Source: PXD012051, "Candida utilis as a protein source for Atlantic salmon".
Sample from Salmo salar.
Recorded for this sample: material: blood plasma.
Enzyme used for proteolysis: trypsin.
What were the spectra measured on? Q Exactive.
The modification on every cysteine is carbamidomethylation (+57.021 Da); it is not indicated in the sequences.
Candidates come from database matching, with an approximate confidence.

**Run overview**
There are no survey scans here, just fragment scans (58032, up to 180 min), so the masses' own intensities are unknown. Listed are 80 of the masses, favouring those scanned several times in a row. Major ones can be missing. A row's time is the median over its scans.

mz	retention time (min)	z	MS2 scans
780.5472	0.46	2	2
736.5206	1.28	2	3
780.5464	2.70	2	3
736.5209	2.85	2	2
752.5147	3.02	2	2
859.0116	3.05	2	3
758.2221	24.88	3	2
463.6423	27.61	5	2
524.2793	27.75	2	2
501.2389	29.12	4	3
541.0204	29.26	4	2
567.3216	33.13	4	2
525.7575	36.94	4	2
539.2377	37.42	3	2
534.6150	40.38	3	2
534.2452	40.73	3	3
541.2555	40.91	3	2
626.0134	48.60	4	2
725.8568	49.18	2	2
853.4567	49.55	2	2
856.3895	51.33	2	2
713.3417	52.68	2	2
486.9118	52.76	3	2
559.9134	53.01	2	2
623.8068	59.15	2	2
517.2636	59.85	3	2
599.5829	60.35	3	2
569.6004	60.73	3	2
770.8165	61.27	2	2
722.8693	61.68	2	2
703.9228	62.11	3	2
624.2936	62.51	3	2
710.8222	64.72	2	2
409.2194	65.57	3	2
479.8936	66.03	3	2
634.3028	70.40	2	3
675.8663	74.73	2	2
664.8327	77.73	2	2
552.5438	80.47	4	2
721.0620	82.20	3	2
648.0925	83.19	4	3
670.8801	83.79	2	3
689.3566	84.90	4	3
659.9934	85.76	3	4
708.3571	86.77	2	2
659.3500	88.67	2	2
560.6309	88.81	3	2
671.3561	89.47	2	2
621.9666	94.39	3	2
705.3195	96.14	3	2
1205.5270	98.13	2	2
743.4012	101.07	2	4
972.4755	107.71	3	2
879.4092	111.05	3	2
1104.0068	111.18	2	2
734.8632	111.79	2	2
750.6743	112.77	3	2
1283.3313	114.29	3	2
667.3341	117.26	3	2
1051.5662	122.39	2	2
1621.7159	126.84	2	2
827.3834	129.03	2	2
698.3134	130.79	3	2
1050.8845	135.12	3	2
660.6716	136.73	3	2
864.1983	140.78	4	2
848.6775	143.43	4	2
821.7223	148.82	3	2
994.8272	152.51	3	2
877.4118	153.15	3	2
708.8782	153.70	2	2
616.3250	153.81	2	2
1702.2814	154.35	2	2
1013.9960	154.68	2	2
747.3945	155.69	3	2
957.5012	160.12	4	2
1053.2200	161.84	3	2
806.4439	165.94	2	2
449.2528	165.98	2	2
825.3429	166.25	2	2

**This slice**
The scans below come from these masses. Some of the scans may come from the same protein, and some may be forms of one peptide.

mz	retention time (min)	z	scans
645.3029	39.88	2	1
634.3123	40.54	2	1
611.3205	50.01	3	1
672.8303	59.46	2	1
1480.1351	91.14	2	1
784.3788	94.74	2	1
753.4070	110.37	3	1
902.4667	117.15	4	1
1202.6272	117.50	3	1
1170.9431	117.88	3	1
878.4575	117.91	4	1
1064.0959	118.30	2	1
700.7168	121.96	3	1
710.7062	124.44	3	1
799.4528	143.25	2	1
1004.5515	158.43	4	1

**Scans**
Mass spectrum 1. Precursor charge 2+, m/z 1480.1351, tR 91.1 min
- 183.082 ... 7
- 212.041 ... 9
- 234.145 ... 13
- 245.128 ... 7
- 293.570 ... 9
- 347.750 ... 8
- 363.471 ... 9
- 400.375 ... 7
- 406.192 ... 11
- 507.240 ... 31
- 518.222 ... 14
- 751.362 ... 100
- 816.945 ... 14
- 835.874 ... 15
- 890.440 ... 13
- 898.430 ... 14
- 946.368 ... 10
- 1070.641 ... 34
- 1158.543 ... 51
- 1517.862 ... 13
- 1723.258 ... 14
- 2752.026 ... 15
Peak identities:
mz,ion
234.145,y2
245.128,int FP
406.192,y4
507.240,y5
518.222,int PFTGD
751.362,y7
898.430,y8
1158.543,y10
Top hit: YCTTLQYSDASSHDTAPYFPFTGDSK
Probability correct: 0.60
Also possible: something else (0.40)
From: Apolipoprotein B-100 isoform X1 (apobb.1, A0A1S3M8X5), if the peptide is right

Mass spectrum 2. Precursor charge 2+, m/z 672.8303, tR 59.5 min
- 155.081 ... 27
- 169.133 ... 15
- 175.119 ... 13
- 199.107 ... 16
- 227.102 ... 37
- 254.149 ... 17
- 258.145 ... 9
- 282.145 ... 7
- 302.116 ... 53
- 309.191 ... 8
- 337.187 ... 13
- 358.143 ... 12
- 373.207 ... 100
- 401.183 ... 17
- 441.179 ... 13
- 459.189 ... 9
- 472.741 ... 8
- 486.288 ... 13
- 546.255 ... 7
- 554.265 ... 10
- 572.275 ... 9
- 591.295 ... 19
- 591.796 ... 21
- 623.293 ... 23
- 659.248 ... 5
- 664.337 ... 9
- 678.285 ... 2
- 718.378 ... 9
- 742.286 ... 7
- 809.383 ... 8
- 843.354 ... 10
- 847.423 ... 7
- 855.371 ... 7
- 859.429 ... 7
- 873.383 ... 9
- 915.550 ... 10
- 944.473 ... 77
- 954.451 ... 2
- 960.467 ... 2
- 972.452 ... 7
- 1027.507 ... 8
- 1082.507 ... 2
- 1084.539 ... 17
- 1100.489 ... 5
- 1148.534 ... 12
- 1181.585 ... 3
Peak identities:
mz,ion
155.081,int PG
169.133,a2
199.107,int PE-CO
227.102,int PE
254.149,b3
258.145,y2-H2O
302.116,int PGM(+15.99)
337.187,b4-CH4SO
358.143,int PEM
373.207,y3
401.183,b4
459.189,int PEMT
472.741,y8++
486.288,y4
546.255,y9++
572.275,int PEMTL
591.295,y11-CH4SO++
591.796,y11-CH4SO++ M+1
623.293,y11++
659.248,int PGM(+15.99)PEM
718.378,y6
847.423,y7
944.473,y8
954.451,b9-H2O
972.452,b9
1027.507,y9-CH4SO
1148.534,y10
1181.585,y11-CH4SO
Top hit: VPGM(+15.99)PEMTLPEK
Probability correct: 0.99
Also possible: none
From: Apolipoprotein B-100 isoform X1 (apobb.1, A0A1S3M8X5)

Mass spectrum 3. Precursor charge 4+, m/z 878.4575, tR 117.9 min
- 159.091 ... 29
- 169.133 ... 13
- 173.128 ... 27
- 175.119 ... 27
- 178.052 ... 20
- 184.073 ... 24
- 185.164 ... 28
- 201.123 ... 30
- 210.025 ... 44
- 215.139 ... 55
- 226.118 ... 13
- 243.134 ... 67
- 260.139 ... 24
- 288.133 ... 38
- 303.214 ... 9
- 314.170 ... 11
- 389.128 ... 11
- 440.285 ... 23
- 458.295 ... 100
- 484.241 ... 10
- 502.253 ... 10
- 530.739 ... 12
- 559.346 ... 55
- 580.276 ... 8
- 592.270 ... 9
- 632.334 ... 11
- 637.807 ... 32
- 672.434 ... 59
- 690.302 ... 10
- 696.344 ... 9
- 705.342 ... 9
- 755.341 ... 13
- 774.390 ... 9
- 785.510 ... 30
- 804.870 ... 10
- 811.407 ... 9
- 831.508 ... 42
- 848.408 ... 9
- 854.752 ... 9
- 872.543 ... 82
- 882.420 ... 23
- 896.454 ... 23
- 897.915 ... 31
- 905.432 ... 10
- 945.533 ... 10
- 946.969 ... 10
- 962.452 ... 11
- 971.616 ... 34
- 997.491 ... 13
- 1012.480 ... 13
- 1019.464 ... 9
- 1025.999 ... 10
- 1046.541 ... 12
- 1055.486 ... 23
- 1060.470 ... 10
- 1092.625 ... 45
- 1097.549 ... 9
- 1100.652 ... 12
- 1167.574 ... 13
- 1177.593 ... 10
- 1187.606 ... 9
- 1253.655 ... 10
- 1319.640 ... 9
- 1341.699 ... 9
Peak identities:
mz,ion
215.139,a2
243.134,b2
314.170,b3
440.285,y4-H2O
458.295,y4
484.241,b5-H2O
502.253,b5
559.346,y5
672.434,y6
785.510,y7
872.543,y8
946.969,b18++
971.616,y9
1100.652,y10
Top hit: IEATSPMGLNVNLEHTGQVGFNTEVSILTPTLK
Probability correct: 0.90
Also possible: none
From: Apolipoprotein B-100 isoform X1 (apobb.1, A0A1S3M8X5)

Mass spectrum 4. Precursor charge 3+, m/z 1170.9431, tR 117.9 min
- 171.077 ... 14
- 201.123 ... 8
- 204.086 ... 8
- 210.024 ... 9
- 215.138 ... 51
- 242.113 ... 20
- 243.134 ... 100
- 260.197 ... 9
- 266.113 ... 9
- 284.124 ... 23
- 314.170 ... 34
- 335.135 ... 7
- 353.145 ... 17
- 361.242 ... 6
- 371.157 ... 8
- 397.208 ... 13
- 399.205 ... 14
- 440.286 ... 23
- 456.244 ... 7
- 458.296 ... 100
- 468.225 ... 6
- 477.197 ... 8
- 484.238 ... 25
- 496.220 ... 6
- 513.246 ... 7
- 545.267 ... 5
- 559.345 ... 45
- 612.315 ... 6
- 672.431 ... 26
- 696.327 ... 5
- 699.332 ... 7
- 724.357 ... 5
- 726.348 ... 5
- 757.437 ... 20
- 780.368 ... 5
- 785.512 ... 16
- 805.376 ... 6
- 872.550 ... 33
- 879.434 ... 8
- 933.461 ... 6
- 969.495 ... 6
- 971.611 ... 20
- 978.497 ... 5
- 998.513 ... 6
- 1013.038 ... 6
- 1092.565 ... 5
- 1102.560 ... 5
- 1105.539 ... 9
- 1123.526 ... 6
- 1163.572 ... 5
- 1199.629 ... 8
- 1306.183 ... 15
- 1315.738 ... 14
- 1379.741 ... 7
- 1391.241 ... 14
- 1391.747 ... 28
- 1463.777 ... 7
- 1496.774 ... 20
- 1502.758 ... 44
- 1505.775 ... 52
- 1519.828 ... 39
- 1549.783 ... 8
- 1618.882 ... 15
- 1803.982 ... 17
The same neutral mass as scan 3, in a different charge state and at about the same time. Shared peaks include scan 3's b2, b3, y4, y5, y6, y7, y8 and y9.
Peak identities:
mz,ion
201.123,int SI
215.138,a2
243.134,b2
260.197,y2
314.170,b3
361.242,y3
397.208,b4-H2O
399.205,int PMGL
440.286,y4-H2O
456.244,int VNLE
458.296,y4
484.238,b5-H2O
513.246,int PMGLN
559.345,y5
612.315,int PMGLNV
672.431,y6
785.512,y7
872.550,y8
971.611,y9
1013.038,y19-NH3++
1199.629,y22++
1306.183,y24++
1315.738,y12
1391.241,y26++
1391.747,y26++ M+1
1496.774,y28-NH3++
1519.828,y14
1618.882,y15
1803.982,y17
Top hit: IEATSPMGLNVNLEHTGQVGFNTEVSILTPTLK
Probability correct: 0.99
Also possible: none
From: Apolipoprotein B-100 isoform X1 (apobb.1, A0A1S3M8X5)

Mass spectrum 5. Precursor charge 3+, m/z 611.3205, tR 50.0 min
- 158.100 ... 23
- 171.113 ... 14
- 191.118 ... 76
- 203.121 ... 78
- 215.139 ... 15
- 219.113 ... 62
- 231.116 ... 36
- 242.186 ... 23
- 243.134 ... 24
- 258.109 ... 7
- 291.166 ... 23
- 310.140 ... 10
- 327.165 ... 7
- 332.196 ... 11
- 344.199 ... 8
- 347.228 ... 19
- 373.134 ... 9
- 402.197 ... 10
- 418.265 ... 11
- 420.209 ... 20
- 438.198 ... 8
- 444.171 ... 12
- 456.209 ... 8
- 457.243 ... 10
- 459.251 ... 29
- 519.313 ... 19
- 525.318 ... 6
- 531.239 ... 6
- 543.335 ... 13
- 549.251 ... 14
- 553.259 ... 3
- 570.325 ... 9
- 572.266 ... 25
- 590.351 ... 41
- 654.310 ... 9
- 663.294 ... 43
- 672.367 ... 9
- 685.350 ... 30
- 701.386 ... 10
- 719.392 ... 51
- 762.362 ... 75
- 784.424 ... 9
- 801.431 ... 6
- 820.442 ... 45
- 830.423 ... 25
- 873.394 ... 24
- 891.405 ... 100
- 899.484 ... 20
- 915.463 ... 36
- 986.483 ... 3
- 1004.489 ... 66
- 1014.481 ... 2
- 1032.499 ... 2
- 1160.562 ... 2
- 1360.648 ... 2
Peak identities:
mz,ion
203.121,a2
231.116,b2
258.109,int AEG
344.199,b3
347.228,y3
373.134,int EGAD
418.265,y4
459.251,y9++
519.313,y5
525.318,b5-H2O
543.335,b5
590.351,y6
672.367,b6
701.386,y7-H2O
719.392,y7
801.431,y16++
820.442,y8
899.484,y9-H2O
915.463,b9
1360.648,y14
Top hit: MVLKAEGADPTEATATVK
Probability correct: 0.99
Also possible: none
From: Apolipoprotein B-100 isoform X1 (apobb.1, A0A1S3M8X5)
Likely interfering peptide: AFIEVNEEGSK/2 at m/z 611.80, with b2 219.113, y3 291.166, b3 332.196, y4 420.209, y5 549.251, y6 663.294, y7 762.362, y8 891.405, y9 1004.489

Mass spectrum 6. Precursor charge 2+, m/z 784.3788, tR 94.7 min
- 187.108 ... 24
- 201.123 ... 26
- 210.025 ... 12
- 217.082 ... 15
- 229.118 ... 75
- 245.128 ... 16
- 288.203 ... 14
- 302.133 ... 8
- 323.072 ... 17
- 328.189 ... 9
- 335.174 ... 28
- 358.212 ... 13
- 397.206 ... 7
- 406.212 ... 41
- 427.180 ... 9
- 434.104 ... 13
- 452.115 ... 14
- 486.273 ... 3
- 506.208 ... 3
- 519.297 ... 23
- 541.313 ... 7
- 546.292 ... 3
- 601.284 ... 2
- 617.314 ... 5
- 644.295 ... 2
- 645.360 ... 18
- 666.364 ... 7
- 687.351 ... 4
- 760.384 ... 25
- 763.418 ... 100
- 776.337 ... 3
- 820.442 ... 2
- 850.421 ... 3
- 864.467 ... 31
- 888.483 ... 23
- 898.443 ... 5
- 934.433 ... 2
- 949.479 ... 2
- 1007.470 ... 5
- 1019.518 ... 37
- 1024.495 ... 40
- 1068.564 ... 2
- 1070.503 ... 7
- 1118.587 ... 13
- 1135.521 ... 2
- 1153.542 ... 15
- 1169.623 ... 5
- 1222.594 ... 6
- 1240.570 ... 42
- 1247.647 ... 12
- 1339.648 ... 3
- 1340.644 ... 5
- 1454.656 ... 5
Peak identities:
mz,ion
187.108,int VS
201.123,a2
217.082,int SE
229.118,b2
245.128,int PF
302.133,int DVS
328.189,b3
335.174,y3
358.212,int PFL
397.206,b4-H2O
406.212,y4
486.273,int PFLAG
506.208,int CTPF
519.297,y5
617.314,int PFLAGM
666.364,y6
763.418,y7
864.467,y8
1007.470,y9-NH3
1024.495,y9
1135.521,y10-H2O
1153.542,y10
1240.570,y11
1339.648,y12
1454.656,y13
Top hit: IDVSECTPFLAGMK
Probability correct: 0.99
Also possible: none
From: Apolipoprotein B-100 isoform X1 (apobb.1, A0A1S3M8X5)

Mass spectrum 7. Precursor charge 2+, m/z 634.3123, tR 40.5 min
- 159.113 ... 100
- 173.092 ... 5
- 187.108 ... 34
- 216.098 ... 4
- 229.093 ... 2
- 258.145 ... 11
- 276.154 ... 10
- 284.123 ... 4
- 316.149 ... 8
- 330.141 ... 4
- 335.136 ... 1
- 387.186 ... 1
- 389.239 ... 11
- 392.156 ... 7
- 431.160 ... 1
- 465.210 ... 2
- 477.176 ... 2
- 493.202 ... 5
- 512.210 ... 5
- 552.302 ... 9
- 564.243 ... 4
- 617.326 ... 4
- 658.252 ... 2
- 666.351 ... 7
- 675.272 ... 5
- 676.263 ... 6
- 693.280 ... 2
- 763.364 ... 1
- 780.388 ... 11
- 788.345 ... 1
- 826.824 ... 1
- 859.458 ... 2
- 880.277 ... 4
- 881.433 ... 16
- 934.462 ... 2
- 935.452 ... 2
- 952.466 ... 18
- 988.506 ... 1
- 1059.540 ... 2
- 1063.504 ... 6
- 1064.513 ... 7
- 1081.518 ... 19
Peak identities:
mz,ion
159.113,a2
173.092,int AT
187.108,b2
216.098,int TN
229.093,int NN
258.145,y2-H2O
276.154,y2
316.149,b3
330.141,int TNN
387.186,b4
389.239,y3
392.156,int NNY
493.202,int TNNY
552.302,y4
666.351,y5
763.364,y6-NH3
780.388,y6
881.433,y7
934.462,y8-H2O
935.452,y8-NH3
952.466,y8
1063.504,y9-H2O
1064.513,y9-H2O M+1
1081.518,y9
Top hit: SVEATNNYLEK
Probability correct: 0.99
Also possible: none
From: Apolipoprotein B-100 isoform X1 (apobb.1, A0A1S3M8X5)

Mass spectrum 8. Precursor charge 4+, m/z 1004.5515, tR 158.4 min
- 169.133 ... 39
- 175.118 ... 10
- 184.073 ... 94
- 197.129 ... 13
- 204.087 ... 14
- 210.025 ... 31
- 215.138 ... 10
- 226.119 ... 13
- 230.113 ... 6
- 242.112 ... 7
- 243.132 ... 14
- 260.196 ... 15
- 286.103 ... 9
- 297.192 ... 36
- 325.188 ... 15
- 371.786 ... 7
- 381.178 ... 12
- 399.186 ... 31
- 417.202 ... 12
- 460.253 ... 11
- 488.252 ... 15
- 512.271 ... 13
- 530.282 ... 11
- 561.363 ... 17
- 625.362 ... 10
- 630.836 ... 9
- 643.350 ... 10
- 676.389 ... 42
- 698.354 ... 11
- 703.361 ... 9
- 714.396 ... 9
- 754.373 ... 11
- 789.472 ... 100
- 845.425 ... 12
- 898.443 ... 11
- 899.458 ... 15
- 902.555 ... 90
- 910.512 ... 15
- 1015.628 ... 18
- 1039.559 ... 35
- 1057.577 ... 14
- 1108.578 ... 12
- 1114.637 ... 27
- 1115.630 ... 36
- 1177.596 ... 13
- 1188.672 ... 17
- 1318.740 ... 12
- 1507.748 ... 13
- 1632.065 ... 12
Peak identities:
mz,ion
226.119,b3
260.196,y2
297.192,a4
325.188,b4
417.202,int IESS
460.253,a5
488.252,b5
561.363,y5
676.389,y6
789.472,y7
902.555,y8
1015.628,y9
1057.577,y19-NH3++
1114.637,y20++
1318.740,y12
1507.748,b15-H2O
Top hit: AGPVYGTTITTQSFTIFPFRPEAVIESSLIIDSTILK at M+2
Probability correct: 0.90
Also possible: none
From: Apolipoprotein B-100 isoform X1 (apobb.1, A0A1S3M8X5)

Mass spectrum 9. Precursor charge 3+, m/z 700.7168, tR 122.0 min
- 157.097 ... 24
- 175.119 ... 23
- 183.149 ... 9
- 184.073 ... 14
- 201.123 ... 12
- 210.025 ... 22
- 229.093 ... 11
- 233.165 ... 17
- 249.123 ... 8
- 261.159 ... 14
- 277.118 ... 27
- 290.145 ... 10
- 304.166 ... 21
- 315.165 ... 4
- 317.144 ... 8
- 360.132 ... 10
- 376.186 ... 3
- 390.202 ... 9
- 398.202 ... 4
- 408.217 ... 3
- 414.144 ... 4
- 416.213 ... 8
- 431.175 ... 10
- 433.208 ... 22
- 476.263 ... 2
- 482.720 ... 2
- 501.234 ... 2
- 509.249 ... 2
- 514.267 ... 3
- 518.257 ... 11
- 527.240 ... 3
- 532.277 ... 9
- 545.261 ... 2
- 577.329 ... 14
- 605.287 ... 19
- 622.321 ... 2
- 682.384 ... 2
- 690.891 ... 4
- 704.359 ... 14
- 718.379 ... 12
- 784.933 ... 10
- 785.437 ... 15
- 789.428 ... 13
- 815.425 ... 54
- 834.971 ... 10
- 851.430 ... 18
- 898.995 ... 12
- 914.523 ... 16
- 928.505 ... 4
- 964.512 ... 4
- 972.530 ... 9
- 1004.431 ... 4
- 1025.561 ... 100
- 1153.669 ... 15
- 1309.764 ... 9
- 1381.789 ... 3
Peak identities:
mz,ion
157.097,b1
175.119,y1
201.123,int VT
249.123,int FE-CO
277.118,int FE
290.145,y2
304.166,b2
315.165,int SAGV
317.144,int TSAG
376.186,int FEV
408.217,y7++
433.208,b3
501.234,y4-NH3
514.267,b4-H2O
518.257,y4
532.277,b4
577.329,y10++
682.384,y13-NH3++
690.891,y13++
718.379,y6
784.933,y15++
785.437,y15++ M+1
815.425,y7
898.995,y17++
928.505,y8
972.530,y18++
1025.561,y9
1153.669,y10
1309.764,y12
Top hit: (+43.01)-LFEVTSAGVKPIPSLVEDR
Probability correct: 0.85
Also possible: something else (0.15)
From: Apolipoprotein B-100 isoform X1 (apobb.1, A0A1S3M8X5)

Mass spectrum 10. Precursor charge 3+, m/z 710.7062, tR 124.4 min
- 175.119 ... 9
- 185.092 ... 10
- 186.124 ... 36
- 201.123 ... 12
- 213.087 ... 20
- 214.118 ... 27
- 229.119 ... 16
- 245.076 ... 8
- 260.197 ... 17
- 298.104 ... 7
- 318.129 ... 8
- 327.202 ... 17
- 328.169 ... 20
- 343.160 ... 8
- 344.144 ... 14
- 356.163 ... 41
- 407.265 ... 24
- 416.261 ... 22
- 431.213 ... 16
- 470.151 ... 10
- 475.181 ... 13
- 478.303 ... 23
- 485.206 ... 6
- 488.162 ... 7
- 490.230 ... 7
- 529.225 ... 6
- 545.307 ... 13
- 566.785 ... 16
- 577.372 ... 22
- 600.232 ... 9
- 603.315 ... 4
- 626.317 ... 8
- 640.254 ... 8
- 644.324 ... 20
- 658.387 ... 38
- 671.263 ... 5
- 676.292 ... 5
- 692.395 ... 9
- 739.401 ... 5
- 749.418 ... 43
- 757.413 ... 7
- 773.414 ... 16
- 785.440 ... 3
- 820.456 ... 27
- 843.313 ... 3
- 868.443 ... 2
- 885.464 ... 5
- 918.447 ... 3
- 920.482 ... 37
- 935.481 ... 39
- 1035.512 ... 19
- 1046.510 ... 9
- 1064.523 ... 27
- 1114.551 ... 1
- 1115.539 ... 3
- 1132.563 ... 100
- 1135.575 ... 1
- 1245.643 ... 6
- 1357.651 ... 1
Peak identities:
mz,ion
175.119,y1
185.092,int PD-CO
186.124,a2
201.123,int DI-CO
213.087,int PD
214.118,b2
229.119,int DI
318.129,int TTD
327.202,b3
416.261,y4
431.213,int ITTD
475.181,int PDFD
545.307,y5
566.785,y10++
626.317,b6-H2O
644.324,b6
658.387,y6
739.401,b7-H2O
757.413,b7
773.414,y7
868.443,b8-NH3
885.464,b8
920.482,y8
1035.512,y9
1114.551,y10-H2O
1115.539,y10-NH3
1132.563,y10
1245.643,y11
Top hit: NVITTDIQIPDFDLEAGIR
Probability correct: 0.99
Also possible: none
From: Apolipoprotein B-100 isoform X1 (apobb.1, A0A1S3M8X5)

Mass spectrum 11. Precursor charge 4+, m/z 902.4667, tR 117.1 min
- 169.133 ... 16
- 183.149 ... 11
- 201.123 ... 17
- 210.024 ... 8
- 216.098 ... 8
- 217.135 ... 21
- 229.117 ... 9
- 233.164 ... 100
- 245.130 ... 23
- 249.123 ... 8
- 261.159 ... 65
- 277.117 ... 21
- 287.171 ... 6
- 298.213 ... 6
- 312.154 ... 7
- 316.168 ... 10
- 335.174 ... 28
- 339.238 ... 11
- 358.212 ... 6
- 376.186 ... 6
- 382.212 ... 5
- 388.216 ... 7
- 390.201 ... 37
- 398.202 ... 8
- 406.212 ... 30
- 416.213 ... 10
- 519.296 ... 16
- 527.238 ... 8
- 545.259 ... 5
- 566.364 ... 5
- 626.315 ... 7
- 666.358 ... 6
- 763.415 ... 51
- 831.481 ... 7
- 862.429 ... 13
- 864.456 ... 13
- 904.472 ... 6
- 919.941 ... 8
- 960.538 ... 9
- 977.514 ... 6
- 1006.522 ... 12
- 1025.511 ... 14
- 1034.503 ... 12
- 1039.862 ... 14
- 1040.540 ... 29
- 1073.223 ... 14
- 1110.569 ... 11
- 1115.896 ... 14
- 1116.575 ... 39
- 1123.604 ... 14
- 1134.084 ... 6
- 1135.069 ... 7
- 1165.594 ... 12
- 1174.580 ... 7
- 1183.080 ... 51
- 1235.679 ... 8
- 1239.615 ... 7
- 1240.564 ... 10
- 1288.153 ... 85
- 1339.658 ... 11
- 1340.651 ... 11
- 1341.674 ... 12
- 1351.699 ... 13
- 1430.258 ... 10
Peak identities: no assignments
Top hit: no reliable match

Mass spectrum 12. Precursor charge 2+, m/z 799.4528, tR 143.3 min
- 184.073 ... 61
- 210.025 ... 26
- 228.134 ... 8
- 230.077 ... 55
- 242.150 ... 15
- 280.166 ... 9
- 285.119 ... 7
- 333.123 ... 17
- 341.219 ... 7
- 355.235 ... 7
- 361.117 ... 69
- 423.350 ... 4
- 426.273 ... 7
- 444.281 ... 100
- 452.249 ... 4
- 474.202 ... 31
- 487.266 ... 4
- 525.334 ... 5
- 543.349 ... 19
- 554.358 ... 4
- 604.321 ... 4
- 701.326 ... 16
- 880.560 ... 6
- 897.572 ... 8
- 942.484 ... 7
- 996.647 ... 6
Peak identities:
mz,ion
228.134,int QV
230.077,b2
242.150,int LQ
333.123,a3
341.219,int LQV
355.235,int QLL
361.117,b3
426.273,y4-H2O
444.281,y4
474.202,b4
525.334,y5-H2O
543.349,y5
701.326,b6
897.572,y8
996.647,y9
Top hit: (+43.01)-DAMLQVQLLVPSIK
Probability correct: 0.90
Also possible: none
From: Apolipoprotein B-100 isoform X1 (apobb.1, A0A1S3M8X5)

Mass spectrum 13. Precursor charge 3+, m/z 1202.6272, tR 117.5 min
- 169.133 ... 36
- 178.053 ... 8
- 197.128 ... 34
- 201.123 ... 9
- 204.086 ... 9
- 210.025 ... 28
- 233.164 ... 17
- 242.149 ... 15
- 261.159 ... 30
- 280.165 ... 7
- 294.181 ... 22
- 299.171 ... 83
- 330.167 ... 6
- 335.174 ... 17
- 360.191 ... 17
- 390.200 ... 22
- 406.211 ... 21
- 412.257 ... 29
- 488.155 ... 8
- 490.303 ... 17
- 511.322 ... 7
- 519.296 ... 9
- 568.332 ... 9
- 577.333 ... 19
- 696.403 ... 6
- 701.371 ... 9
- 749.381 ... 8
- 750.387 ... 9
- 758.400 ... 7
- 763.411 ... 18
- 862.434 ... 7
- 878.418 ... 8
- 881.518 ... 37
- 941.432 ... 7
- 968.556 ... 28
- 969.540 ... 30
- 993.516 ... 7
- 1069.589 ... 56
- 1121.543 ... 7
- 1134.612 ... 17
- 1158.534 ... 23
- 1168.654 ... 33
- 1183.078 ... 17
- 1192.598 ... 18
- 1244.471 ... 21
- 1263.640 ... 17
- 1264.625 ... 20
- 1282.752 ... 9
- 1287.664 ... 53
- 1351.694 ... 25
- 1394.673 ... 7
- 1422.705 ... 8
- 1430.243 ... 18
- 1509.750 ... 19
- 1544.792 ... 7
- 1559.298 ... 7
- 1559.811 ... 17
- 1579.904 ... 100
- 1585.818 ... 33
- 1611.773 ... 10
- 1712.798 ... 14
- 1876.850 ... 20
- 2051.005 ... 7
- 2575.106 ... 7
Against scan 6, this peptide measures about 2038.12 Da heavier. Recurring here: that scan's y3, y4, y5 and y7.
Peak identities:
mz,ion
233.164,a2
261.159,b2
335.174,y3
390.200,b3
406.211,y4
519.296,y5
763.411,y7
862.434,y15++
1287.664,y23++
1351.694,y24++
1559.298,y29++
1559.811,y29++ M+1
Top hit: LFEVTSAGVKPIPSLVEDRIDVSECTPFLAGMK
Probability correct: 0.90
Also possible: none
From: Apolipoprotein B-100 isoform X1 (apobb.1, A0A1S3M8X5)

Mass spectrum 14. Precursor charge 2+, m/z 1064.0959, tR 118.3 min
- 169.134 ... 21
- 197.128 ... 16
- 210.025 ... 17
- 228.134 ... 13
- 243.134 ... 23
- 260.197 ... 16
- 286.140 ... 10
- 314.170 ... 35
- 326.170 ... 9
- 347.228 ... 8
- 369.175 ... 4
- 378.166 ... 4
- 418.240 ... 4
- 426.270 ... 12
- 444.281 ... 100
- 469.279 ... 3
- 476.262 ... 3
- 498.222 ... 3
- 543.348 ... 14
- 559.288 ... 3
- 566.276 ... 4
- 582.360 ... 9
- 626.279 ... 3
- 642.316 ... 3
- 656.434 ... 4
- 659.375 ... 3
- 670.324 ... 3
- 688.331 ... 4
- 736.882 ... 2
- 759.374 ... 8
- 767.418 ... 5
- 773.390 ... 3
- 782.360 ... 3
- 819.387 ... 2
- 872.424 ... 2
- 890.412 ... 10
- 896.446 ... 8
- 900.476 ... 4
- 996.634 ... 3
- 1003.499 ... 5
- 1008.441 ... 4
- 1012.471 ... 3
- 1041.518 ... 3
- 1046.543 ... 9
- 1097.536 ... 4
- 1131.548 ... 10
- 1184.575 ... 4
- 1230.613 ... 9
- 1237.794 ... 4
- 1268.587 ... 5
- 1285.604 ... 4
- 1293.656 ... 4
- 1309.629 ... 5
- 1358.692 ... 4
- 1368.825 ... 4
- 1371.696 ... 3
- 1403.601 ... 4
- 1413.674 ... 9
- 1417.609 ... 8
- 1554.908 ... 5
Against scan 12, this peptide measures about 529.29 Da heavier. Recurring here: that scan's y4, y5 and y9. Moved by the same mass: scan 12's b2 to 759.374 (b7 here), b3 to 890.412 (b8 here), b4 to 1003.499 (b9 here), b6 to 1230.613 (b11 here).
Peak identities:
mz,ion
169.134,int VP-CO
197.128,int VP
228.134,int QV
243.134,b2
260.197,y2
314.170,b3
347.228,y3
426.270,y4-H2O
444.281,y4
469.279,int LQVQ
543.348,y5
566.276,b10++
656.434,y6
670.324,b6-H2O
688.331,b6
759.374,b7
890.412,b8
996.634,y9
1003.499,b9
1131.548,b10
1230.613,b11
1237.794,y11
1358.692,b12
1368.825,y12
1554.908,y14
Top hit: IEAMKDAMLQVQLLVPSIK
Probability correct: 0.99
Also possible: none
From: Apolipoprotein B-100 isoform X1 (apobb.1, A0A1S3M8X5)

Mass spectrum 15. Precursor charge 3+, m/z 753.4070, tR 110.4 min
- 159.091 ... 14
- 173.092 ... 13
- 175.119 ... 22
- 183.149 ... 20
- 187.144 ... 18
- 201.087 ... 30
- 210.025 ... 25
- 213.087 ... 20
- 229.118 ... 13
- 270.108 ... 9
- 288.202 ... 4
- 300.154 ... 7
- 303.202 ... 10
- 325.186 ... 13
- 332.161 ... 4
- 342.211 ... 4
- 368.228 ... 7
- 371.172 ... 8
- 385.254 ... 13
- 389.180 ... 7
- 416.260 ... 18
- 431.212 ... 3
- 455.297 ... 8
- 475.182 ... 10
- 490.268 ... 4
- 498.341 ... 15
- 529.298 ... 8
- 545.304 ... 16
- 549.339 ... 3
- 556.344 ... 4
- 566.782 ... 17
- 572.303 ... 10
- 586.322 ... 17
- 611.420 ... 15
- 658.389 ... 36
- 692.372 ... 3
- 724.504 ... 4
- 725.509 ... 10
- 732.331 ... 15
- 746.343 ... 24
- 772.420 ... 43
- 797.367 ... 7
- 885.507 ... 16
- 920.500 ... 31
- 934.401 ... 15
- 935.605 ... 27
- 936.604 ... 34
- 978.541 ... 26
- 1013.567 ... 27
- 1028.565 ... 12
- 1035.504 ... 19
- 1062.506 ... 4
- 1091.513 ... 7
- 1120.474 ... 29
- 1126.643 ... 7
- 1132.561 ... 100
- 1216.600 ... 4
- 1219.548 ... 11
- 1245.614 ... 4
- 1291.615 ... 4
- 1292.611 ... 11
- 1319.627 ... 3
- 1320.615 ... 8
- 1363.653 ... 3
Relative to scan 10, this peptide measures about 128.10 Da heavier. Shared peaks include that scan's y1, y4, y5, y6, y9, y10 and y10++. Moved by the same mass: scan 10's b3 to 455.297 (b4 here), b6 to 772.420 (b7 here), b7 to 885.507 (b8 here), b8 to 1013.567 (b9 here).
Peak identities:
mz,ion
173.092,int EA-CO
175.119,y1
201.087,int EA
213.087,int PD
229.118,int DI
288.202,y2
325.186,b3-NH3
342.211,b3
416.260,y4
431.212,int ITTD
455.297,b4
475.182,int PDFD
545.304,y5
556.344,b5
566.782,y10++
658.389,y6
772.420,b7
885.507,b8
1013.567,b9
1035.504,y9
1126.643,b10
1132.561,y10
Top hit: KNVITTDIQIPDFDLEAGIR
Probability correct: 0.99
Also possible: none
From: Apolipoprotein B-100 isoform X1 (apobb.1, A0A1S3M8X5)

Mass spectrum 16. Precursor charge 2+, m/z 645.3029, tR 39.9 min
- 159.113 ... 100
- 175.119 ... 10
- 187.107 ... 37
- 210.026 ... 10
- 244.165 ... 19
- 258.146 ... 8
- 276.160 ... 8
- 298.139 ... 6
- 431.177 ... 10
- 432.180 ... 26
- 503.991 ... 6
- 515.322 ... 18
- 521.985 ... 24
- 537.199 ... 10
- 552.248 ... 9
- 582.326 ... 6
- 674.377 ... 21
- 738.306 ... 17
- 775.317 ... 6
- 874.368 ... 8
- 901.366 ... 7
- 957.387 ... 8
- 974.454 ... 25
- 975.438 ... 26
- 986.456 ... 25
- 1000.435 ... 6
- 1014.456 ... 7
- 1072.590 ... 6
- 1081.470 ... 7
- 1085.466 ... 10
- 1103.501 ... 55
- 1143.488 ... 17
Relative to scan 7, the neutral mass is about 21.98 Da heavier. Shared peaks include scan 7's b2 and y2. Moved by the same mass: scan 7's y9 to 1103.501.
Peak identities:
mz,ion
159.113,a2
187.107,b2
258.146,y2-H2O
276.160,y2
552.248,y9++
738.306,b7
901.366,b8
986.456,a9
1014.456,b9
1103.501,y9
1143.488,b10
Top hit: SVEATNNYLEK, carrying a sodium ion in place of a proton (+21.982 Da) at an undetermined site
Probability correct: 0.90
Also possible: none
From: Apolipoprotein B-100 isoform X1 (apobb.1, A0A1S3M8X5)

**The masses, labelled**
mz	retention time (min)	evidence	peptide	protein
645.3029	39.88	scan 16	SVEATNNYLEK with a sodium ion in place of a proton (+21.982 Da) (unlocalised)	apobb.1
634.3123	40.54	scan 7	SVEATNNYLEK	apobb.1
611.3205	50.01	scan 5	MVLKAEGADPTEATATVK	apobb.1
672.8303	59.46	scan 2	VPGM(+15.99)PEMTLPEK	apobb.1
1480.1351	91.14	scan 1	YCTTLQYSDASSHDTAPYFPFTGDSK (uncertain)	apobb.1, if the peptide is right
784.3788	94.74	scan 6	IDVSECTPFLAGMK	apobb.1
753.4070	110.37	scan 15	KNVITTDIQIPDFDLEAGIR	apobb.1
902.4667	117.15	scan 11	unlabelled	-
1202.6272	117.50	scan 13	LFEVTSAGVKPIPSLVEDRIDVSECTPFLAGMK	apobb.1
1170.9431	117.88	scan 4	IEATSPMGLNVNLEHTGQVGFNTEVSILTPTLK	apobb.1
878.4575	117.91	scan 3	IEATSPMGLNVNLEHTGQVGFNTEVSILTPTLK	apobb.1
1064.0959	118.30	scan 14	IEAMKDAMLQVQLLVPSIK	apobb.1
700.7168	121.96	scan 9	(+43.01)-LFEVTSAGVKPIPSLVEDR	apobb.1
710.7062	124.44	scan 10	NVITTDIQIPDFDLEAGIR	apobb.1
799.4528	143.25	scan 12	(+43.01)-DAMLQVQLLVPSIK	apobb.1
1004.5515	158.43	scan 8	AGPVYGTTITTQSFTIFPFRPEAVIESSLIIDSTILK at M+2	apobb.1

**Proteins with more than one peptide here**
- Scans 2, 3, 4, 5, 6, 7, 8, 9, 10, 12, 13, 14, 15 and 16: 12 peptides of Apolipoprotein B-100 isoform X1 (apobb.1, A0A1S3M8X5). These scans cover residues 916-948, 1012-1029, 1034-1053, 1089-1107, 1198-1208, 1221-1232, 1412-1444 and 1457-1493 of its 3630 residues. Scan 1 may belong here too.